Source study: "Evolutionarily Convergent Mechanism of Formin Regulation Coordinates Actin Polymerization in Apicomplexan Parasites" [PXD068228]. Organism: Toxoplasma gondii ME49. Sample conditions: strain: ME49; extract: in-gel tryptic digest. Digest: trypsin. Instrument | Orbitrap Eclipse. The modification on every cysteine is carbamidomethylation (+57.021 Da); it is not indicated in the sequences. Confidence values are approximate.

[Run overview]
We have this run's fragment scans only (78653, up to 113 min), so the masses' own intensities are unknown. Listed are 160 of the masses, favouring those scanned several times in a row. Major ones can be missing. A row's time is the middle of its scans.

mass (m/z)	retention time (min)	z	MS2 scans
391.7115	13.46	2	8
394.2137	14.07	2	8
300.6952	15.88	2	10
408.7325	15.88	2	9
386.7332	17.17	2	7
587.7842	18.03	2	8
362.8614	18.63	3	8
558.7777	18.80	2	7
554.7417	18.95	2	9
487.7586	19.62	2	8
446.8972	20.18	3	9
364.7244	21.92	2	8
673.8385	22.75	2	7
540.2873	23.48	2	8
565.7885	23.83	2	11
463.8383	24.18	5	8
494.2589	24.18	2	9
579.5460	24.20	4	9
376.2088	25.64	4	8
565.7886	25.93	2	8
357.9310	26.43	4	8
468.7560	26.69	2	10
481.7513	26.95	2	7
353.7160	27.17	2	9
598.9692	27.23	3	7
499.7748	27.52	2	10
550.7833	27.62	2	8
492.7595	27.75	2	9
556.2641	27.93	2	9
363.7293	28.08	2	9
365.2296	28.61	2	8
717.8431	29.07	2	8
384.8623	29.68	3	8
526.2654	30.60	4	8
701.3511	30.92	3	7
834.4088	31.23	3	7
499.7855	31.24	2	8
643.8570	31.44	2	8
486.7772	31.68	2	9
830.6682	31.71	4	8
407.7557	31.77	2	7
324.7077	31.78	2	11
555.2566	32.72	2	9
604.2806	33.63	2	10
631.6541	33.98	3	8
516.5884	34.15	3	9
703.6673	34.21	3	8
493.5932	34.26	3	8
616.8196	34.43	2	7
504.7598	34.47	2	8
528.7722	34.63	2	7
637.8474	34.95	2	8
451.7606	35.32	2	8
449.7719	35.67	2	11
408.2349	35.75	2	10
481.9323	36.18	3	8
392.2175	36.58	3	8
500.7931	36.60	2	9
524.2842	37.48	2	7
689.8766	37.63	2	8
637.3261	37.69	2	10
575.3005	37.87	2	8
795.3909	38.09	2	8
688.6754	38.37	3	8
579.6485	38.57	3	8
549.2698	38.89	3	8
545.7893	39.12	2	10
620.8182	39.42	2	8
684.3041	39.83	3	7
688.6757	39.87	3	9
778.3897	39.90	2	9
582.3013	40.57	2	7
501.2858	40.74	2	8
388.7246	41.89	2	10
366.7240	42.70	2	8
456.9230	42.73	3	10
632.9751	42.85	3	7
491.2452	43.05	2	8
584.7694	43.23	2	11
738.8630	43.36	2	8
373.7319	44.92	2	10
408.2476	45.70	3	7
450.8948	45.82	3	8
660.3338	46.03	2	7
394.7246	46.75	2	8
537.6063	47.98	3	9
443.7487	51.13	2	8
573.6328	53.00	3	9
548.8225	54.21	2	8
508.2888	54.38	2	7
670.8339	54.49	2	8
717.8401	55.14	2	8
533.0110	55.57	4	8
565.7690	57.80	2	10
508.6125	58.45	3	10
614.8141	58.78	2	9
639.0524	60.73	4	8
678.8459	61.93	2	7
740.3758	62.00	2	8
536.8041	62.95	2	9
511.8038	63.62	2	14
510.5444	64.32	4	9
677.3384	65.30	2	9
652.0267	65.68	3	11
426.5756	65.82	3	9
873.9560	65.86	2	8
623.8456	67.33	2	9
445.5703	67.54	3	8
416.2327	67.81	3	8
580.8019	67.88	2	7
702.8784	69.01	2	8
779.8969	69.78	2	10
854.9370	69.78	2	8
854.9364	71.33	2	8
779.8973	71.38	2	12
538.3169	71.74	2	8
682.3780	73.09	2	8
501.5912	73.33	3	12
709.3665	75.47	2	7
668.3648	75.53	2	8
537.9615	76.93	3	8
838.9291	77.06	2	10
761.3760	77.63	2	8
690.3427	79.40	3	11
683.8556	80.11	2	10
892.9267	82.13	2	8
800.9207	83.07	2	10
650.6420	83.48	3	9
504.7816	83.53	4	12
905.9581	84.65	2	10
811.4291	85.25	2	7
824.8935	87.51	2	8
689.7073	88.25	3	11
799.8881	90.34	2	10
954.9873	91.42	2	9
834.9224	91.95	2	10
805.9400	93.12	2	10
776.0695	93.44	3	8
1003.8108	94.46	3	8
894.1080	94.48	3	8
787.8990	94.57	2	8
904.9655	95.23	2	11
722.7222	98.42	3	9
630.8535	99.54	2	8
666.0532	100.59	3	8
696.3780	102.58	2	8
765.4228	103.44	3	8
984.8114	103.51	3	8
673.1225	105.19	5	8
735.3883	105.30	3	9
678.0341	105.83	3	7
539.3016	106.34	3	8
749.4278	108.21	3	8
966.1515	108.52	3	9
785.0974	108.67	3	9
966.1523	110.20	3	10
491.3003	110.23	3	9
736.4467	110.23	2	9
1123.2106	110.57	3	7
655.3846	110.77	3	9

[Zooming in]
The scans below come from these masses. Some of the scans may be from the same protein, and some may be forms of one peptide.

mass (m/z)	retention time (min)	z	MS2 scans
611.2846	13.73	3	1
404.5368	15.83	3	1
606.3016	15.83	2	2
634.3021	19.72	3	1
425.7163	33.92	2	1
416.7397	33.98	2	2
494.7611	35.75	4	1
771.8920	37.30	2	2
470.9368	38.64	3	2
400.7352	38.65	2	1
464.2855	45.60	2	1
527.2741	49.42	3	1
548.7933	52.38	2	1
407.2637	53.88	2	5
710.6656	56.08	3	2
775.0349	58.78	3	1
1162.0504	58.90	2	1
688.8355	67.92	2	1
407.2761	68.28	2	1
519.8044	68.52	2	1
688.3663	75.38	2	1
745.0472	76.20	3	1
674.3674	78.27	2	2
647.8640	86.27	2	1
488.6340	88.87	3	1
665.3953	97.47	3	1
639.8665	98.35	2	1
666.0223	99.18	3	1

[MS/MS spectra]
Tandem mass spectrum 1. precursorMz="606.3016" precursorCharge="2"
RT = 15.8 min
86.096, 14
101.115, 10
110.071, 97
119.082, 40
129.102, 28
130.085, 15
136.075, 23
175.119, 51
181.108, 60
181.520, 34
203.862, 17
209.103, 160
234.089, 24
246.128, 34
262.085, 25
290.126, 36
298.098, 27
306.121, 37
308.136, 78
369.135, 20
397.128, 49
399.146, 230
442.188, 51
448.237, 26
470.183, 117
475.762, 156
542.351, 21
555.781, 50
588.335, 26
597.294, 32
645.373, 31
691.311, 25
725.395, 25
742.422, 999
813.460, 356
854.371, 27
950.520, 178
First choice: TCHAPSAALGAR (prob. 99%)
From: Uncharacterized protein (TGME49_287180, S8F8A7)
Interpreted peaks: {"86.096": "Imm-L/I", "110.071": "Imm-H", "175.119": "y1", "181.108": "int. HA-CO", "209.103": "int. HA", "234.089": "a2", "262.085": "b2", "298.098": "int. CH", "369.135": "int. CHA", "399.146": "b3", "442.188": "a4", "470.183": "b4", "475.762": "y10^2", "555.781": "y11^2", "597.294": "prec-H2O^2", "645.373": "y7", "725.395": "y8-NH3", "742.422": "y8", "813.460": "y9", "950.520": "y10"}

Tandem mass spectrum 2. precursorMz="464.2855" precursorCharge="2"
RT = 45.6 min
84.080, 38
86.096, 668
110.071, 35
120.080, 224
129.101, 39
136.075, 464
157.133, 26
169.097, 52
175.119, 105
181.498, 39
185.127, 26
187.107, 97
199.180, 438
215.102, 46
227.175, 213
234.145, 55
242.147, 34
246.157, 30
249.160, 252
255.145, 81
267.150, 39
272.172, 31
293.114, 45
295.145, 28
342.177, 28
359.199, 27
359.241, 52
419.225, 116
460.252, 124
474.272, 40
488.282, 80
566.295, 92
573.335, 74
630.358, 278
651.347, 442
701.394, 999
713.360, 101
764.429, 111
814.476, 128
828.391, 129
First choice: LLAGLTSPR (prob. 99%)
From: Uncharacterized protein (TGME49_287180, S8F8A7)
Interpreted peaks: {"86.096": "Imm-L/I", "157.133": "int. LA-CO", "175.119": "y1", "185.127": "int. LA", "199.180": "a2", "227.175": "b2", "242.147": "int. LAG", "255.145": "y2-NH3", "272.172": "y2", "342.177": "y3-NH3", "460.252": "y4", "573.335": "y5", "630.358": "y6", "701.394": "y7", "814.476": "y8"}

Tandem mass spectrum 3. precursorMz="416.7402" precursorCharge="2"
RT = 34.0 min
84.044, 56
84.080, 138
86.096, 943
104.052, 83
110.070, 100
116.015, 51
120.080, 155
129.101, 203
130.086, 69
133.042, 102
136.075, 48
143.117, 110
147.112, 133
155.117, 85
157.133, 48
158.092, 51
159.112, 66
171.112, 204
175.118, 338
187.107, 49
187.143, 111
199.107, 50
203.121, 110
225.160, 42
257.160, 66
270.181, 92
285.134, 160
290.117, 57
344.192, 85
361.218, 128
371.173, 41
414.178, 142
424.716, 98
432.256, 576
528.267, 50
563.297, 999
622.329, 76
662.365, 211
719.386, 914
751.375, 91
First choice: LGVMASVR (prob. 99%)
From: Uncharacterized protein (TGME49_287180, S8F8A7)
Interpreted peaks: {"86.096": "Imm-L/I", "104.052": "Imm-M", "143.117": "a2", "158.092": "y1-NH3", "159.112": "int. SV-CO", "171.112": "b2", "175.118": "y1", "187.107": "int. SV", "257.160": "y2-NH3", "270.181": "b3", "290.117": "int. MAS", "344.192": "y3-NH3", "361.218": "y3", "432.256": "y4", "563.297": "y5", "662.365": "y6", "719.386": "y7"}

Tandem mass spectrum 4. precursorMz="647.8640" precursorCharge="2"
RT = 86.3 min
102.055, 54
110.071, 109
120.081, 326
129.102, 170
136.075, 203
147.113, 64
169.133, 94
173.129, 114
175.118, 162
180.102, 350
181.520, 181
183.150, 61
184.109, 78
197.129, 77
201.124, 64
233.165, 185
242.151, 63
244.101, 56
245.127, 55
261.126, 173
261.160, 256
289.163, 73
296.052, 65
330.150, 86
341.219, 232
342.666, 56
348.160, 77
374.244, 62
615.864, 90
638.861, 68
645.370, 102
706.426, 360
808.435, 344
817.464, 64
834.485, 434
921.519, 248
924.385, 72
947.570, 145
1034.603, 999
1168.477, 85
First choice: LM(ox)SLQSFLLAR (prob. 99%)
From: Uncharacterized protein (TGME49_287180, S8F8A7)
Interpreted peaks: {"120.081": "Imm-F", "173.129": "int. SL-CO", "175.118": "y1", "197.129": "b2-CH4SO", "201.124": "int. SL", "233.165": "int. FL-CO", "242.151": "int. LQ", "261.126": "b2", "261.160": "int. FL", "330.150": "b3-H2O", "348.160": "b3", "374.244": "int. FLL", "615.864": "prec-CH4SO^2", "638.861": "prec-H2O^2", "706.426": "y6", "817.464": "y7-NH3", "834.485": "y7", "947.570": "y8", "1034.603": "y9"}

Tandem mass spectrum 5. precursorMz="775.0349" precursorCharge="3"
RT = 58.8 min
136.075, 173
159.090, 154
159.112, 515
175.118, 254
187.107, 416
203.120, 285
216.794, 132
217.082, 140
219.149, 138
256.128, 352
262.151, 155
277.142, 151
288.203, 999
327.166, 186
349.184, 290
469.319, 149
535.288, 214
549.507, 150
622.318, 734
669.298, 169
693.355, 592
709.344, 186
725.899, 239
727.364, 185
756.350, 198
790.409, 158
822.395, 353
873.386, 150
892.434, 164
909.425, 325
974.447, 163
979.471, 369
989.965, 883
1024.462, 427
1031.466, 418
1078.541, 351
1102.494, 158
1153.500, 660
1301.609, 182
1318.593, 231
First choice: SVSAPPSLSSASVEDSEASSVSSR (prob. 99%)
From: Uncharacterized protein (TGME49_287180, S8F8A7)
Interpreted peaks: {"159.112": "a2", "175.118": "y1", "187.107": "b2", "217.082": "int. SE", "256.128": "b3-H2O", "262.151": "y2", "327.166": "b4-H2O", "349.184": "y3", "535.288": "y5", "622.318": "y6", "693.355": "y7", "822.395": "y8", "909.425": "y9", "989.965": "y20^2", "1024.462": "y10", "1153.500": "y11"}

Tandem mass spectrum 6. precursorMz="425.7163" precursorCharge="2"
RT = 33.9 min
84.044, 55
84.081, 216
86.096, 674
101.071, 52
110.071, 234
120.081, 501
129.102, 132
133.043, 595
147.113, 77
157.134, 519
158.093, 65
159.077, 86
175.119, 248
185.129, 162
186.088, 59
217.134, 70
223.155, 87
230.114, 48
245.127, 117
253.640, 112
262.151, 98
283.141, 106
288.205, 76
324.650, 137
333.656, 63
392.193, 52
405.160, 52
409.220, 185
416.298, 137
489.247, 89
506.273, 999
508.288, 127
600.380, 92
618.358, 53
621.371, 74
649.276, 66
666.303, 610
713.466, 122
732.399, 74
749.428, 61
First choice: ALCPFSR (prob. 99%)
From: Uncharacterized protein (TGME49_287180, S8F8A7)
Interpreted peaks: {"86.096": "Imm-L/I", "120.081": "Imm-F", "133.043": "Imm-C(cam)", "157.134": "a2", "158.093": "y1-NH3", "175.119": "y1", "185.129": "b2", "245.127": "y2-NH3", "253.640": "y4^2", "262.151": "y2", "324.650": "y5-H2O^2", "333.656": "y5^2", "392.193": "y3-NH3", "405.160": "int. CPF", "409.220": "y3", "489.247": "y4-NH3", "506.273": "y4", "649.276": "y5-NH3", "666.303": "y5"}

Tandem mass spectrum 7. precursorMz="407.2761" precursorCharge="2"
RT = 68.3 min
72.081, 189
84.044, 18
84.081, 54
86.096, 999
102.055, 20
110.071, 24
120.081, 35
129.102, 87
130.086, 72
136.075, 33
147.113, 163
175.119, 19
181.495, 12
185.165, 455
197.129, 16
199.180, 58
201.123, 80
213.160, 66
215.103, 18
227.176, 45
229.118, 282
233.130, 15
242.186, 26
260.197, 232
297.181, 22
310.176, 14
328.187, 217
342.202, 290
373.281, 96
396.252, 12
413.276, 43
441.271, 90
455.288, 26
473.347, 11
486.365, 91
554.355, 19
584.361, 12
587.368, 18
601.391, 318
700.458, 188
First choice: LVDLLIK (prob. 99%)
From: Uncharacterized protein (TGME49_287180, S8F8A7)
Interpreted peaks: {"72.081": "Imm-V", "84.081": "Imm-K-NH3", "86.096": "Imm-L/I", "129.102": "y1-H2O", "130.086": "y1-NH3", "147.113": "y1", "185.165": "a2", "199.180": "int. LL-CO", "201.123": "int. DL-CO", "213.160": "b2", "215.103": "int. VD", "227.176": "int. LL", "229.118": "int. DL", "242.186": "y2-H2O", "260.197": "y2", "310.176": "b3-H2O", "328.187": "b3", "342.202": "int. DLL", "373.281": "y3", "413.276": "a4", "441.271": "b4", "455.288": "int. DLLI", "486.365": "y4", "554.355": "b5", "584.361": "y5-NH3", "601.391": "y5", "700.458": "y6"}

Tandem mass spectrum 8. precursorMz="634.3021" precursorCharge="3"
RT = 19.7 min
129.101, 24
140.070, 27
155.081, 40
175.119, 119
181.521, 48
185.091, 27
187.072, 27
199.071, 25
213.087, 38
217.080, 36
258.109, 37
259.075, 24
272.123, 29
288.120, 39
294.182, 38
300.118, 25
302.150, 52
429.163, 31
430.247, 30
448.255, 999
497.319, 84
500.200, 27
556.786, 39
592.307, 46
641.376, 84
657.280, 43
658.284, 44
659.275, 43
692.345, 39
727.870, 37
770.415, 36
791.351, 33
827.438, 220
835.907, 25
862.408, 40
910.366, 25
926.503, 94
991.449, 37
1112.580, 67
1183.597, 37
First choice: ETSEAAEAGEVGEGSPPKR (prob. 99%)
From: Uncharacterized protein (TGME49_287180, S8F8A7)
Interpreted peaks: {"175.119": "y1", "213.087": "b2-H2O", "258.109": "int. EAG", "272.123": "int. EAA", "288.120": "int. SEA", "300.118": "b3-H2O", "429.163": "b4-H2O", "497.319": "y4", "500.200": "b5-H2O", "556.786": "y11^2", "592.307": "y12^2", "641.376": "y6", "692.345": "y14^2", "727.870": "y15^2", "770.415": "y7", "827.438": "y8", "835.907": "y17^2", "926.503": "y9", "1112.580": "y11", "1183.597": "y12"}

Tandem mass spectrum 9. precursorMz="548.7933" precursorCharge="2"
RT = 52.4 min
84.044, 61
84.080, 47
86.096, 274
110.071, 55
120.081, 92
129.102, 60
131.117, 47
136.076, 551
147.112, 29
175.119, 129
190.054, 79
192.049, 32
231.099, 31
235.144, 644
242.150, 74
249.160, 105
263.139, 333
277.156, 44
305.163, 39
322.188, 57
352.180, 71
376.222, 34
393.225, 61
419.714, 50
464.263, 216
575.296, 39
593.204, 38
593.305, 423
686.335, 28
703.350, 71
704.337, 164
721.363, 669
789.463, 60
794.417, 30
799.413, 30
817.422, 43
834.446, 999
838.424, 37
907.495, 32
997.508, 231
First choice: VYLQEAAFR (prob. 99%)
From: Uncharacterized protein (TGME49_287180, S8F8A7)
Interpreted peaks: {"84.044": "Imm-E-H2O", "86.096": "Imm-L/I", "120.081": "Imm-F", "136.076": "Imm-Y", "175.119": "y1", "235.144": "a2", "242.150": "int. LQ", "249.160": "int. YL-CO", "263.139": "b2", "277.156": "int. YL", "305.163": "y2-NH3", "322.188": "y2", "352.180": "y6-H2O^2", "376.222": "b3", "393.225": "y3", "464.263": "y4", "575.296": "y5-H2O", "593.305": "y5", "703.350": "y6-H2O", "704.337": "y6-NH3", "721.363": "y6", "817.422": "y7-NH3", "834.446": "y7", "997.508": "y8"}

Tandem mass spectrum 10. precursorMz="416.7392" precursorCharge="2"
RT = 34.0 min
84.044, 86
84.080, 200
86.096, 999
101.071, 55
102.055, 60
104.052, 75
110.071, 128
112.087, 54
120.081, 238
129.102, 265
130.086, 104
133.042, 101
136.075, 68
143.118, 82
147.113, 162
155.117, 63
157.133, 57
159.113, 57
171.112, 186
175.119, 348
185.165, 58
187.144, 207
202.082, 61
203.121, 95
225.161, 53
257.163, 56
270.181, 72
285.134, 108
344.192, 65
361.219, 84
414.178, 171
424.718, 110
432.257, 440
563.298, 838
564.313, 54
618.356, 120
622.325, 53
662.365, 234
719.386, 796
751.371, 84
Same precursor as scan 3 and at about the same time. The peaks in common include that scan's b2, b3, y1, y3, y4, y5, y6 and y7.
First choice: LGVMASVR (prob. 99%)
From: Uncharacterized protein (TGME49_287180, S8F8A7)
Interpreted peaks: {"86.096": "Imm-L/I", "104.052": "Imm-M", "112.087": "Imm-R-NH3", "143.118": "a2", "171.112": "b2", "175.119": "y1", "257.163": "y2-NH3", "270.181": "b3", "344.192": "y3-NH3", "361.219": "y3", "432.257": "y4", "563.298": "y5", "662.365": "y6", "719.386": "y7"}

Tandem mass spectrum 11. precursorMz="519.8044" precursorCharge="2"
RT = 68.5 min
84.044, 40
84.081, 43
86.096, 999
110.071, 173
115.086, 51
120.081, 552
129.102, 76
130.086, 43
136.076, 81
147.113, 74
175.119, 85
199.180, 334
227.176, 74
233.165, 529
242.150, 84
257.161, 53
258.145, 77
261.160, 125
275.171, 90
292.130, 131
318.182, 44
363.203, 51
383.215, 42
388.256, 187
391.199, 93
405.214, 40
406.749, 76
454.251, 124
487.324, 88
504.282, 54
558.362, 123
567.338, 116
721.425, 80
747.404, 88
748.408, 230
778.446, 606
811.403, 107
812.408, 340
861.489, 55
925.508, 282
First choice: LFGYAVLQK (prob. 99%)
From: Uncharacterized protein (TGME49_287180, S8F8A7)
Interpreted peaks: {"84.044": "Imm-Q-NH3", "84.081": "Imm-K-NH3", "86.096": "Imm-L/I", "120.081": "Imm-F", "129.102": "y1-H2O", "130.086": "y1-NH3", "136.076": "Imm-Y", "147.113": "y1", "233.165": "a2", "242.150": "int. LQ", "257.161": "y2-H2O", "258.145": "y2-NH3", "261.160": "b2", "275.171": "y2", "292.130": "int. GYA", "318.182": "b3", "388.256": "y3", "391.199": "int. GYAV", "487.324": "y4", "558.362": "y5", "721.425": "y6", "778.446": "y7", "925.508": "y8"}

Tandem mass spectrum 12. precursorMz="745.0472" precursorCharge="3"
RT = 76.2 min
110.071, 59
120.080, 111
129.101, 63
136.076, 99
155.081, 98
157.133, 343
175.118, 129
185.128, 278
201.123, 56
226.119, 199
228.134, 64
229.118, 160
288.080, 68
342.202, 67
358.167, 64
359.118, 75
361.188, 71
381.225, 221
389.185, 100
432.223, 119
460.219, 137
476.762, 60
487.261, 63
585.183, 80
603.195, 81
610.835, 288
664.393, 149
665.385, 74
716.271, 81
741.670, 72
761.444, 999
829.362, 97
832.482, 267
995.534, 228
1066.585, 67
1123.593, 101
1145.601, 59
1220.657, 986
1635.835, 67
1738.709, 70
First choice: ALLDEDGDALPGAYAPPHAALR (prob. 90%)
From: Uncharacterized protein (TGME49_287180, S8F8A7)
Interpreted peaks: {"110.071": "Imm-H", "136.076": "Imm-Y", "155.081": "int. PG", "157.133": "a2", "175.118": "y1", "185.128": "b2", "201.123": "int. LD-CO", "226.119": "int. PGA", "229.118": "int. LD", "342.202": "int. LLD", "359.118": "int. DGDA", "381.225": "y7^2", "389.185": "int. PGAY", "460.219": "int. PGAYA", "610.835": "y12^2", "664.393": "y6", "761.444": "y7", "829.362": "b8", "832.482": "y8", "995.534": "y9", "1066.585": "y10", "1123.593": "y11", "1220.657": "y12"}

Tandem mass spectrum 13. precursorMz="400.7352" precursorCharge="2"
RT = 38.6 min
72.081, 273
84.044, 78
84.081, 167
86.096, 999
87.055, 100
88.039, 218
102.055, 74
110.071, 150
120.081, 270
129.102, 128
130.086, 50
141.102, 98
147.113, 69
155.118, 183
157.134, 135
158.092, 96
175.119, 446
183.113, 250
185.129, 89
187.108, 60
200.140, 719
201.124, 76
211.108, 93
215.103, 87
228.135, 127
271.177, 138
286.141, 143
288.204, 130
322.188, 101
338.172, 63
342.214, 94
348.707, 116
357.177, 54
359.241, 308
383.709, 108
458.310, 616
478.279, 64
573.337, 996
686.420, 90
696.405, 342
First choice: NLDVALR (prob. 99%)
From: Uncharacterized protein (TGME49_287180, S8F8A7)
Interpreted peaks: {"72.081": "Imm-V", "86.096": "Imm-L/I", "87.055": "a1", "88.039": "Imm-D", "157.134": "int. AL-CO", "158.092": "y1-NH3", "175.119": "y1", "185.129": "int. AL", "187.108": "int. DV-CO", "200.140": "a2", "211.108": "b2-NH3", "215.103": "int. DV", "228.135": "b2", "271.177": "y2-NH3", "286.141": "int. DVA", "288.204": "y2", "342.214": "y3-NH3", "359.241": "y3", "458.310": "y4", "573.337": "y5", "686.420": "y6"}

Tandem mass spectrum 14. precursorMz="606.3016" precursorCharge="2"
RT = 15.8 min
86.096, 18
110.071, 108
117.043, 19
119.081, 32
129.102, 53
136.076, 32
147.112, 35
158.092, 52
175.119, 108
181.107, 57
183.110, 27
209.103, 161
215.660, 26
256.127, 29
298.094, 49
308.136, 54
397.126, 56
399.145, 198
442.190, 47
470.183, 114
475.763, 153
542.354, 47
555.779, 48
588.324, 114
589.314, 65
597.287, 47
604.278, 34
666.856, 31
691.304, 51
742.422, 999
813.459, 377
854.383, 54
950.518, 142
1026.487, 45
Same precursor as scan 1 and at about the same time. The peaks in common include scan 1's b3, b4, y1, y8, y9, y10, y10^2 and y11^2.
First choice: TCHAPSAALGAR (prob. 90%)
From: Uncharacterized protein (TGME49_287180, S8F8A7)
Interpreted peaks: {"86.096": "Imm-L/I", "110.071": "Imm-H", "158.092": "y1-NH3", "175.119": "y1", "181.107": "int. HA-CO", "209.103": "int. HA", "399.145": "b3", "442.190": "a4", "470.183": "b4", "475.763": "y10^2", "555.779": "y11^2", "742.422": "y8", "813.459": "y9", "950.518": "y10"}

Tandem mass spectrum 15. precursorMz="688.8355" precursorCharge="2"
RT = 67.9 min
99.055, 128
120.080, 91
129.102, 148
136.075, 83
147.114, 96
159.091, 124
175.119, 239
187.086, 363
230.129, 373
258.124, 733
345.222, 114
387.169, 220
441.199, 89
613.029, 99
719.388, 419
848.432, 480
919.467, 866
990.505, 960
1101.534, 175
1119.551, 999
First choice: AWEAAETCLGLR (prob. 99%)
From: Uncharacterized protein (TGME49_287180, S8F8A7)
Interpreted peaks: {"159.091": "Imm-W", "175.119": "y1", "230.129": "a2", "258.124": "b2", "345.222": "y3", "387.169": "b3", "719.388": "y6", "848.432": "y7", "919.467": "y8", "990.505": "y9", "1101.534": "y10-H2O", "1119.551": "y10"}

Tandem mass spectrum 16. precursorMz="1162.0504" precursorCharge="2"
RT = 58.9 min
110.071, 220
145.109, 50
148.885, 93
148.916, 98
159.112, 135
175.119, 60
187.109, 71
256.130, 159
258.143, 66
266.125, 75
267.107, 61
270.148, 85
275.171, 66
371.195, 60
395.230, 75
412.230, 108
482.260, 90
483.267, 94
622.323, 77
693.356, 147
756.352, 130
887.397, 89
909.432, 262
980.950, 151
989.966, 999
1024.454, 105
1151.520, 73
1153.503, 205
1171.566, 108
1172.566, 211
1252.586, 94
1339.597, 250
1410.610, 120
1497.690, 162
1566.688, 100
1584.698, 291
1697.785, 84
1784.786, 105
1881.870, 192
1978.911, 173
Same neutral mass as scan 5, in a different charge state and at about the same time. Shared peaks include that scan's b2, y1, y6, y7, y9, y10, y11 and y20^2.
First choice: SVSAPPSLSSASVEDSEASSVSSR (prob. 99%)
From: Uncharacterized protein (TGME49_287180, S8F8A7)
Interpreted peaks: {"159.112": "a2", "175.119": "y1", "187.109": "b2", "256.130": "b3-H2O", "258.143": "int. VSA", "395.230": "int. PPSL", "482.260": "int. PPSLS", "622.323": "y6", "693.356": "y7", "909.432": "y9", "980.950": "y20-H2O^2", "989.966": "y20^2", "1024.454": "y10", "1153.503": "y11", "1252.586": "y12", "1339.597": "y13", "1410.610": "y14", "1497.690": "y15", "1566.688": "y16-H2O", "1584.698": "y16", "1697.785": "y17", "1784.786": "y18", "1881.870": "y19", "1978.911": "y20"}

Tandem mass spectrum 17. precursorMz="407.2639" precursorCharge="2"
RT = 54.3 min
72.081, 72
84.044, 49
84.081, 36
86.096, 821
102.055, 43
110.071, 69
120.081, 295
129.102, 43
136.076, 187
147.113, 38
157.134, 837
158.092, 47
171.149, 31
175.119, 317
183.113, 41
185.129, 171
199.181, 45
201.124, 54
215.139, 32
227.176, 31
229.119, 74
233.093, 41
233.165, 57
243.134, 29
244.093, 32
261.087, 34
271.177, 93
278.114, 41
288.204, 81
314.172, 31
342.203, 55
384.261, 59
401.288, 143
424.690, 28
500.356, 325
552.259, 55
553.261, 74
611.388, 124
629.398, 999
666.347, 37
First choice: AIEVLIR (prob. 65%); else AIEVLLR (prob. 25%)
The I/L forms fit the peaks equally well.
From: Uncharacterized protein (TGME49_287180, S8F8A7)
Interpreted peaks for the leading candidate: {"72.081": "Imm-V", "84.044": "Imm-E-H2O", "86.096": "Imm-L/I", "102.055": "Imm-E", "157.134": "a2", "158.092": "y1-NH3", "175.119": "y1", "185.129": "b2", "199.181": "int. LI-CO", "201.124": "int. EV-CO", "215.139": "int. IE-CO", "227.176": "int. LI", "229.119": "int. EV", "243.134": "int. IE", "271.177": "y2-NH3", "288.204": "y2", "314.172": "b3", "342.203": "int. IEV", "384.261": "y3-NH3", "401.288": "y3", "500.356": "y4", "611.388": "y5-H2O", "629.398": "y5"}

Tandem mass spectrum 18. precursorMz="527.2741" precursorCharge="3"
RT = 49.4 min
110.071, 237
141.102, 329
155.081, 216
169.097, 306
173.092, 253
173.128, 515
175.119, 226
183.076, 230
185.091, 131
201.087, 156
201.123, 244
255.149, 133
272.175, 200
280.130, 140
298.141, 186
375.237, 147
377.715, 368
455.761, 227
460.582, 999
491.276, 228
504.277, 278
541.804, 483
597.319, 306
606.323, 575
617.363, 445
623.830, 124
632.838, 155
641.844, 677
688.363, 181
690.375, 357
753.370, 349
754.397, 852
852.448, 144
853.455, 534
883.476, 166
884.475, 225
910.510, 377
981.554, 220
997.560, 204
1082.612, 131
First choice: EAPAETAGVHLELSR (prob. 99%)
From: Uncharacterized protein (TGME49_287180, S8F8A7)
Interpreted peaks: {"110.071": "Imm-H", "141.102": "int. AP-CO", "169.097": "int. AP", "173.092": "a2", "173.128": "int. LS-CO", "175.119": "y1", "183.076": "b2-H2O", "201.087": "b2", "201.123": "int. LS", "280.130": "b3-H2O", "298.141": "b3", "375.237": "y3", "377.715": "y6^2", "455.761": "y8^2", "460.582": "y13^3", "491.276": "y9^2", "504.277": "y4", "541.804": "y10^2", "597.319": "y11-H2O^2", "606.323": "y11^2", "617.363": "y5", "632.838": "y12-H2O^2", "641.844": "y12^2", "690.375": "y13^2", "910.510": "y8", "981.554": "y9", "1082.612": "y10"}

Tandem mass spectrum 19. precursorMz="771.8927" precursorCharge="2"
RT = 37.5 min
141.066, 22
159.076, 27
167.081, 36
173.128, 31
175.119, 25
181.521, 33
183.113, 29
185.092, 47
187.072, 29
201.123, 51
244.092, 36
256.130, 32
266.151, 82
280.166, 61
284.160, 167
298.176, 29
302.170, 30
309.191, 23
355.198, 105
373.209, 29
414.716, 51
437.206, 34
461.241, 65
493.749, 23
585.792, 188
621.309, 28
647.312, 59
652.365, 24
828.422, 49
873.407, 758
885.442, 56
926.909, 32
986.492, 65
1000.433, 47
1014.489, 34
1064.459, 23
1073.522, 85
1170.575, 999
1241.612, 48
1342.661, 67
First choice: VTTAPSLPEGEASQR (prob. 99%)
From: Uncharacterized protein (TGME49_287180, S8F8A7)
Interpreted peaks: {"141.066": "int. AS-H2O", "159.076": "int. AS", "167.081": "int. PS-H2O", "173.128": "a2", "175.119": "y1", "183.113": "b2-H2O", "185.092": "int. PS", "187.072": "int. EG", "201.123": "b2", "256.130": "int. APS", "280.166": "int. PSL-H2O", "284.160": "b3-H2O", "298.176": "int. PSL", "302.170": "b3", "355.198": "b4-H2O", "373.209": "b4", "437.206": "y8^2", "493.749": "y9^2", "585.792": "y11^2", "621.309": "y12^2", "647.312": "y6", "652.365": "b7-H2O", "873.407": "y8", "986.492": "y9", "1073.522": "y10", "1170.575": "y11", "1241.612": "y12", "1342.661": "y13"}

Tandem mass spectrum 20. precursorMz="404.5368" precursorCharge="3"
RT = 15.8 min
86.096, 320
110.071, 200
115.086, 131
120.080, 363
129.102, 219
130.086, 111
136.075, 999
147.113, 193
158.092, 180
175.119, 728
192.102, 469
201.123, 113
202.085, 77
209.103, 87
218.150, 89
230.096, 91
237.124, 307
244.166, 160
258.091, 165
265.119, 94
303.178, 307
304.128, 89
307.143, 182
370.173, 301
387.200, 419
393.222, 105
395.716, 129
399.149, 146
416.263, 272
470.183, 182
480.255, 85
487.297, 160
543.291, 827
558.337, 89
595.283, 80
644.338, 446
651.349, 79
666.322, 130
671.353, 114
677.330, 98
The same neutral mass as scan 1, in a different charge state and at about the same time. Recurring here: that scan's b3, b4 and y1.
First choice: TCHAPSAALGAR (prob. 99%)
From: Uncharacterized protein (TGME49_287180, S8F8A7)
Interpreted peaks: {"86.096": "Imm-L/I", "110.071": "Imm-H", "158.092": "y1-NH3", "175.119": "y1", "303.178": "y3", "399.149": "b3", "416.263": "y4", "470.183": "b4", "487.297": "y5", "558.337": "y6"}

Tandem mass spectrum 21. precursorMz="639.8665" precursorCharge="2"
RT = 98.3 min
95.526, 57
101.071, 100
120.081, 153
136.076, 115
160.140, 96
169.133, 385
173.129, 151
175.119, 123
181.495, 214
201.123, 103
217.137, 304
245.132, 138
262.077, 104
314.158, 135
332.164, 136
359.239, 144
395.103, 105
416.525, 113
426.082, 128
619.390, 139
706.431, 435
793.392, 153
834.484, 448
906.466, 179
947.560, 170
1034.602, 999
Against scan 4, this peptide measures about 16.00 Da lighter. Shared peaks include scan 4's y1, y6, y7, y8 and y9. Moved by the same mass: that scan's b2 to 245.132, b3 to 332.164.
First choice: LMSLQSFLLAR (prob. 99%)
From: Uncharacterized protein (TGME49_287180, S8F8A7)
Interpreted peaks: {"101.071": "Imm-Q", "120.081": "Imm-F", "173.129": "int. SL-CO", "175.119": "y1", "201.123": "int. SL", "217.137": "a2", "245.132": "b2", "314.158": "b3-H2O", "332.164": "b3", "359.239": "y3", "619.390": "y5", "706.431": "y6", "834.484": "y7", "947.560": "y8", "1034.602": "y9"}

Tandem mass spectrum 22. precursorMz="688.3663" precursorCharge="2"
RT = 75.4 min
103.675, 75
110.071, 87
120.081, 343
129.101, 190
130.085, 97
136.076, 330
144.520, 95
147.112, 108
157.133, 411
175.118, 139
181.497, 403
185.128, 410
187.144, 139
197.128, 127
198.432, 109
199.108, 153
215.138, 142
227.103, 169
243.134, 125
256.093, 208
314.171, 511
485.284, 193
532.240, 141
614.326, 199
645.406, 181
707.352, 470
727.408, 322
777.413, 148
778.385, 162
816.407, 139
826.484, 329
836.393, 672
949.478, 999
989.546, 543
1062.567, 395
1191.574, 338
First choice: ALEILETCIASR (prob. 99%)
From: Uncharacterized protein (TGME49_287180, S8F8A7)
Interpreted peaks: {"157.133": "a2", "175.118": "y1", "185.128": "b2", "215.138": "int. LE-CO", "243.134": "int. LE", "314.171": "b3", "707.352": "y6", "836.393": "y7", "949.478": "y8", "1062.567": "y9"}

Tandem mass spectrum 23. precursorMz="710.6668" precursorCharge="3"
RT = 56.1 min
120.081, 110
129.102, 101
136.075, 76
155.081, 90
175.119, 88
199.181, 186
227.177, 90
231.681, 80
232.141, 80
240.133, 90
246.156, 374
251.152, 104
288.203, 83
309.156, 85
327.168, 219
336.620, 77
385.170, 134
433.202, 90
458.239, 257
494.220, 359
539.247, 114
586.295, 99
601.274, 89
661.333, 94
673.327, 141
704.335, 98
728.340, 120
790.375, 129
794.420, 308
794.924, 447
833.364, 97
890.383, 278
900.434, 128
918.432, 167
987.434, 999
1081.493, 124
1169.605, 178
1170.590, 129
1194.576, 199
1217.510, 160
First choice: SGLSLPASEATEPGCSQPDAR (prob. 90%)
From: Uncharacterized protein (TGME49_287180, S8F8A7)
Interpreted peaks: {"155.081": "int. PG", "175.119": "y1", "240.133": "b3-H2O", "246.156": "y2", "327.168": "b4-H2O", "385.170": "int. PASE", "458.239": "y4", "494.220": "y9^2", "586.295": "y5", "673.327": "y6", "833.364": "y7", "890.383": "y8", "987.434": "y9", "1217.510": "y11"}

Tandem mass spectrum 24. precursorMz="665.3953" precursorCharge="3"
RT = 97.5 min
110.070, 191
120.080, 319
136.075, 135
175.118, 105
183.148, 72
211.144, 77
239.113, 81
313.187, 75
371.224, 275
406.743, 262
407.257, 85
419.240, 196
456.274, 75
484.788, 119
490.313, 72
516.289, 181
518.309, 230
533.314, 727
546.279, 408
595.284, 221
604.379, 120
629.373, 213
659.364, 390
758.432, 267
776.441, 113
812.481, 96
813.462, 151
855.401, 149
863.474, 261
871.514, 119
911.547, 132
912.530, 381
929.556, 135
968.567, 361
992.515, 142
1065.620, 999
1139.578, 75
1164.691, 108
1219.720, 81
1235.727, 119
First choice: QALVPLHAVPPLVLGAGWR (prob. 99%)
From: Uncharacterized protein (TGME49_287180, S8F8A7)
Interpreted peaks: {"110.070": "Imm-H", "175.118": "y1", "183.148": "int. PL-CO", "211.144": "int. PL", "313.187": "b3", "371.224": "b7-H2O^2", "406.743": "b8-H2O^2", "419.240": "int. PLHA", "456.274": "b9-H2O^2", "484.788": "y9^2", "518.309": "int. PLHAV", "533.314": "y10^2", "546.279": "y5", "604.379": "b6-H2O", "659.364": "y6", "758.432": "y7", "812.481": "b8-H2O", "813.462": "b8-NH3", "871.514": "y8", "911.547": "b9-H2O", "912.530": "b9-NH3", "929.556": "b9", "968.567": "y9", "1065.620": "y10", "1164.691": "y11", "1219.720": "b12-NH3", "1235.727": "y12"}

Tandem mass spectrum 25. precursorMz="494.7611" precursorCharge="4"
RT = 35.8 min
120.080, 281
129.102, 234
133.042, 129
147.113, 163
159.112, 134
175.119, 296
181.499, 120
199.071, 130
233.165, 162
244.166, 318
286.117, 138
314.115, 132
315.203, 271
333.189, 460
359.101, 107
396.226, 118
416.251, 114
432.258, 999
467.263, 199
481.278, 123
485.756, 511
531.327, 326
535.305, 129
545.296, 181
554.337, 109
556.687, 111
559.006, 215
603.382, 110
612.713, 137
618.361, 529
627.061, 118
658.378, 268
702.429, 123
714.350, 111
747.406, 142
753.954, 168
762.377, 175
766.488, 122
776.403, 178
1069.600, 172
First choice: KRPLASISSECESVVASR (prob. 90%)
From: Uncharacterized protein (TGME49_287180, S8F8A7)
Interpreted peaks: {"133.042": "Imm-C(cam)", "175.119": "y1", "333.189": "y3", "432.258": "y4", "531.327": "y5", "535.305": "b10^2", "618.361": "y6", "714.350": "b13-H2O^2", "747.406": "y7", "766.488": "b7", "1069.600": "b10"}

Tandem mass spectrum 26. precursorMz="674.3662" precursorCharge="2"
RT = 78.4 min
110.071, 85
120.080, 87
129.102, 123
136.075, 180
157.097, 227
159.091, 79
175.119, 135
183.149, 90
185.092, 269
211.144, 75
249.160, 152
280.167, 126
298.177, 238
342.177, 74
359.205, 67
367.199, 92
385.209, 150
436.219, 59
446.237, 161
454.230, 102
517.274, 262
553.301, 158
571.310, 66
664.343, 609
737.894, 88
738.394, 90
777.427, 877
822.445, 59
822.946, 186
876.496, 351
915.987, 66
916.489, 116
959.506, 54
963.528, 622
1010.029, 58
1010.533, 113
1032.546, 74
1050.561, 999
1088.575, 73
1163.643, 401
First choice: SPLSSVLFASPSR (prob. 99%)
From: Uncharacterized protein (TGME49_287180, S8F8A7)
Interpreted peaks: {"120.080": "Imm-F", "157.097": "a2", "175.119": "y1", "183.149": "int. PL-CO", "185.092": "b2", "211.144": "int. PL", "280.167": "b3-H2O", "298.177": "b3", "342.177": "y3-NH3", "359.205": "y3", "367.199": "b4-H2O", "385.209": "b4", "446.237": "y4", "454.230": "b5-H2O", "517.274": "y5", "553.301": "b6-H2O", "571.310": "b6", "664.343": "y6", "777.427": "y7", "876.496": "y8", "963.528": "y9", "1032.546": "y10-H2O", "1050.561": "y10", "1163.643": "y11"}

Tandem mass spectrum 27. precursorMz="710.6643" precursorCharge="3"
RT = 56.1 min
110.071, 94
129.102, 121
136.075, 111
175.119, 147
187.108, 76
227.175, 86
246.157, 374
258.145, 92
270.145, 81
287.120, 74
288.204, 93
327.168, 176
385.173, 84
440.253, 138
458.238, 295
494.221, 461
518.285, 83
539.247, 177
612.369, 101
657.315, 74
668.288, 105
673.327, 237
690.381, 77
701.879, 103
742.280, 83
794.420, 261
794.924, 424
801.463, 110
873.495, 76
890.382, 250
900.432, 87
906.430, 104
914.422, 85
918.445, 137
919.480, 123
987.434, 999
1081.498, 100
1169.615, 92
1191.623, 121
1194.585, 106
The same precursor as scan 23 and at about the same time. The peaks in common include scan 23's y1, y2, y4, y6, y8, y9 and y9^2.
First choice: SGLSLPASEATEPGCSQPDAR (prob. 90%)
From: Uncharacterized protein (TGME49_287180, S8F8A7)
Interpreted peaks: {"175.119": "y1", "246.157": "y2", "258.145": "b3", "327.168": "b4-H2O", "385.173": "int. PASE", "440.253": "b5-H2O", "458.238": "y4", "494.221": "y9^2", "673.327": "y6", "890.382": "y8", "987.434": "y9"}

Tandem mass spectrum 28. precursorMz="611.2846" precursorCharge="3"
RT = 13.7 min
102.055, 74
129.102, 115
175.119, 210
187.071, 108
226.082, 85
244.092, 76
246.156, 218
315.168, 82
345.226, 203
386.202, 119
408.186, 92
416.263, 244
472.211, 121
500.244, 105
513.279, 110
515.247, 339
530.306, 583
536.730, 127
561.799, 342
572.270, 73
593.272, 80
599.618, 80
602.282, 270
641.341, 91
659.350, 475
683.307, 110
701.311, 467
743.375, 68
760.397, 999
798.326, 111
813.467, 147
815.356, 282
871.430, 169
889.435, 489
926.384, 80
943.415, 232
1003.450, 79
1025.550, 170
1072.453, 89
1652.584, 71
First choice: KGEAEGENQETENAVAR (prob. 99%)
From: Uncharacterized protein (TGME49_287180, S8F8A7)
Interpreted peaks: {"102.055": "Imm-E", "175.119": "y1", "187.071": "int. GE", "226.082": "int. EN-H2O", "244.092": "int. EN", "246.156": "y2", "315.168": "b3", "345.226": "y3", "386.202": "b4", "416.263": "y4", "472.211": "b9^2", "500.244": "y9-H2O^2", "513.279": "y5-NH3", "515.247": "b5", "530.306": "y5", "536.730": "b10^2", "572.270": "b6", "641.341": "y6-H2O", "659.350": "y6", "683.307": "b7-H2O", "701.311": "b7", "743.375": "y7-NH3", "760.397": "y7", "798.326": "b8-NH3", "815.356": "b8", "871.430": "y8-H2O", "889.435": "y8", "926.384": "b9-NH3", "943.415": "b9", "1072.453": "b10"}

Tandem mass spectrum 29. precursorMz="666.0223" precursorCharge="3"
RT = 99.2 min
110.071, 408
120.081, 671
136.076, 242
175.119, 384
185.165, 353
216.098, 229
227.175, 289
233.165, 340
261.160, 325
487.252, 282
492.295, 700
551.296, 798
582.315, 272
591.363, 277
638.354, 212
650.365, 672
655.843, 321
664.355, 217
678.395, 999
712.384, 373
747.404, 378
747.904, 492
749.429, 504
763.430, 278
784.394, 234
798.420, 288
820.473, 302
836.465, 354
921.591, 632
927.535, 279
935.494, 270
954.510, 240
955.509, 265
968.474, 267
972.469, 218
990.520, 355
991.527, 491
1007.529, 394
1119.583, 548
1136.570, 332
First choice: SASQLIFLEGNSASVGFLR (prob. 99%)
From: Uncharacterized protein (TGME49_287180, S8F8A7)
Interpreted peaks: {"120.081": "Imm-F", "175.119": "y1", "487.252": "b5", "492.295": "y4", "591.363": "y5", "678.395": "y6", "747.404": "b7", "749.429": "y7", "836.465": "y8", "1007.529": "y10", "1136.570": "y11"}
Probably mixed in: LLVLTNCTFDGIVYNVR, 3+, precursor 666.36. Ions: b2 227.175, y4 551.296, y5 650.365, y7 820.473, y8 935.494

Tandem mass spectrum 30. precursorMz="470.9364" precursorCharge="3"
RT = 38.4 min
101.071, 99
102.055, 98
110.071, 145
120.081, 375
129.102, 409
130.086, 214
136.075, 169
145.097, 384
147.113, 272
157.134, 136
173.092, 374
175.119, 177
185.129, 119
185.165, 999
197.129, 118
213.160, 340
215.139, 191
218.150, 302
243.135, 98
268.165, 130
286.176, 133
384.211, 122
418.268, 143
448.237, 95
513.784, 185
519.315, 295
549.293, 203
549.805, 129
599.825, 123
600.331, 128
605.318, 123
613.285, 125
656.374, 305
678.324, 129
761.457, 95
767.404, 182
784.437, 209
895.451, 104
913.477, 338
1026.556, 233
First choice: VLTALEQHTSIAK (prob. 99%)
From: Uncharacterized protein (TGME49_287180, S8F8A7)
Interpreted peaks: {"101.071": "Imm-Q", "102.055": "Imm-E", "110.071": "Imm-H", "129.102": "y1-H2O", "130.086": "y1-NH3", "145.097": "int. TA-CO", "147.113": "y1", "157.134": "int. AL-CO", "173.092": "int. TA", "185.129": "int. AL", "185.165": "a2", "197.129": "int. LT-H2O", "213.160": "b2", "215.139": "int. LT", "218.150": "y2", "243.135": "int. LE", "268.165": "int. LTA-H2O", "286.176": "int. LTA", "384.211": "y7-NH3^2", "418.268": "y4", "448.237": "y8-H2O^2", "513.784": "y9^2", "519.315": "y5", "549.293": "y10^2", "599.825": "y11^2", "600.331": "y11^2 13C", "656.374": "y6", "767.404": "y7-NH3", "784.437": "y7", "895.451": "y8-H2O", "913.477": "y8", "1026.556": "y9"}

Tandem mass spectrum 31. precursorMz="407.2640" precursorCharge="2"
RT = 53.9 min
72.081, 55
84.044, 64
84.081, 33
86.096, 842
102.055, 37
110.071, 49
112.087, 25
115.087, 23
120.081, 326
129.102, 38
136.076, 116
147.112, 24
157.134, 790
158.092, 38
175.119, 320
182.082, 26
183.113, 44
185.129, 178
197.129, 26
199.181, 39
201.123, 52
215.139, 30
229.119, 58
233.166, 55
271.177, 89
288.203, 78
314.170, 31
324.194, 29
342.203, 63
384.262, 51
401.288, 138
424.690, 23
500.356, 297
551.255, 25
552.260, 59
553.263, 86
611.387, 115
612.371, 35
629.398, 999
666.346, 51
First choice: AIEVLIR (prob. 70%); else AIEVLLR (prob. 25%)
The I/L forms fit the peaks equally well.
From: Uncharacterized protein (TGME49_287180, S8F8A7)
Interpreted peaks for the leading candidate: {"72.081": "Imm-V", "84.044": "Imm-E-H2O", "86.096": "Imm-L/I", "102.055": "Imm-E", "112.087": "Imm-R-NH3", "157.134": "a2", "158.092": "y1-NH3", "175.119": "y1", "185.129": "b2", "201.123": "int. EV-CO", "229.119": "int. EV", "271.177": "y2-NH3", "288.203": "y2", "314.170": "b3", "324.194": "int. IEV-H2O", "342.203": "int. IEV", "384.262": "y3-NH3", "401.288": "y3", "500.356": "y4", "611.387": "y5-H2O", "612.371": "y5-NH3", "629.398": "y5"}

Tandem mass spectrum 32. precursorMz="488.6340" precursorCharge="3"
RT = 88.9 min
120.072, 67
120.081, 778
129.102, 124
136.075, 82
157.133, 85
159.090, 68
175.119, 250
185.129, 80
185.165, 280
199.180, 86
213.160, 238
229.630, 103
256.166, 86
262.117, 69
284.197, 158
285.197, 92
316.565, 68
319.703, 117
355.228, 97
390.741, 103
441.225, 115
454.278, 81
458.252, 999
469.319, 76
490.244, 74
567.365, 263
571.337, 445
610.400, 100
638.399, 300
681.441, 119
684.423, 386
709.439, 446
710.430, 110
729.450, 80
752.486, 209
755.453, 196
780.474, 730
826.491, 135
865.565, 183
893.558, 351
First choice: RPISLAAALLPWR (prob. 99%)
From: Uncharacterized protein (TGME49_287180, S8F8A7)
Interpreted peaks: {"157.133": "int. LA-CO", "159.090": "Imm-W", "175.119": "y1", "185.129": "int. LA", "229.630": "y3^2", "256.166": "int. LAA", "319.703": "b6^2", "390.741": "b8^2", "441.225": "y3-NH3", "454.278": "b4", "458.252": "y3", "567.365": "b5", "571.337": "y4", "638.399": "b6", "681.441": "a7", "684.423": "y5", "709.439": "b7", "755.453": "y6", "780.474": "b8", "826.491": "y7", "865.565": "a9", "893.558": "b9"}

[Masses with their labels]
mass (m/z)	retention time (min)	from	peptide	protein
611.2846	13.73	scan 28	KGEAEGENQETENAVAR	Uncharacterized protein (S8F8A7)
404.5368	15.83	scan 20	TCHAPSAALGAR	Uncharacterized protein (S8F8A7)
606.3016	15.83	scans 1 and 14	TCHAPSAALGAR	Uncharacterized protein (S8F8A7)
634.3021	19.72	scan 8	ETSEAAEAGEVGEGSPPKR	Uncharacterized protein (S8F8A7)
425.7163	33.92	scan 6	ALCPFSR	Uncharacterized protein (S8F8A7)
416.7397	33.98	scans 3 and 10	LGVMASVR	Uncharacterized protein (S8F8A7)
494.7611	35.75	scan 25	KRPLASISSECESVVASR	Uncharacterized protein (S8F8A7)
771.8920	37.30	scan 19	VTTAPSLPEGEASQR	Uncharacterized protein (S8F8A7)
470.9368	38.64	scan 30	VLTALEQHTSIAK	Uncharacterized protein (S8F8A7)
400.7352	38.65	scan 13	NLDVALR	Uncharacterized protein (S8F8A7)
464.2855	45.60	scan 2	LLAGLTSPR	Uncharacterized protein (S8F8A7)
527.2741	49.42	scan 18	EAPAETAGVHLELSR	Uncharacterized protein (S8F8A7)
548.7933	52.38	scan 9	VYLQEAAFR	Uncharacterized protein (S8F8A7)
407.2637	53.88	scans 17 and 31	AIEVLIR (I or L uncertain)	Uncharacterized protein (S8F8A7)
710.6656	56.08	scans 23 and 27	SGLSLPASEATEPGCSQPDAR	Uncharacterized protein (S8F8A7)
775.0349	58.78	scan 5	SVSAPPSLSSASVEDSEASSVSSR	Uncharacterized protein (S8F8A7)
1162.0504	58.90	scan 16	SVSAPPSLSSASVEDSEASSVSSR	Uncharacterized protein (S8F8A7)
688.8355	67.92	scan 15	AWEAAETCLGLR	Uncharacterized protein (S8F8A7)
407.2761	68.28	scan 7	LVDLLIK	Uncharacterized protein (S8F8A7)
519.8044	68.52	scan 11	LFGYAVLQK	Uncharacterized protein (S8F8A7)
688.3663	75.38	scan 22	ALEILETCIASR	Uncharacterized protein (S8F8A7)
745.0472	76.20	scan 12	ALLDEDGDALPGAYAPPHAALR	Uncharacterized protein (S8F8A7)
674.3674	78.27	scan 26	SPLSSVLFASPSR	Uncharacterized protein (S8F8A7)
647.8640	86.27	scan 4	LM(ox)SLQSFLLAR	Uncharacterized protein (S8F8A7)
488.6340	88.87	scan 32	RPISLAAALLPWR	Uncharacterized protein (S8F8A7)
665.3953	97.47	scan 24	QALVPLHAVPPLVLGAGWR	Uncharacterized protein (S8F8A7)
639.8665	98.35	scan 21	LMSLQSFLLAR	Uncharacterized protein (S8F8A7)
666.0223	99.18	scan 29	SASQLIFLEGNSASVGFLR	Uncharacterized protein (S8F8A7)

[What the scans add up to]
- Scans 1, 2, 3, 4, 5, 6, 7, 8, 9, 10, 11, 12, 13, 14, 15, 16, 17, 18, 19, 20, 21, 22, 23, 24, 25, 26, 27, 28, 29, 30, 31 and 32: 25 peptides of Uncharacterized protein (TGME49_287180, S8F8A7). These scans cover residues 143-163, 213-221, 248-260, 274-282, 310-318, 343-365, 513-519, 601-624, 709-720, 861-873, 920-937, 1013-1027, 1094-1100, 1156-1174, 1294-1312, 1321-1327, 1342-1358, 1463-1484, 1586-1603, 1614-1626, 1645-1663 and 1720-1743 of its 2178 residues.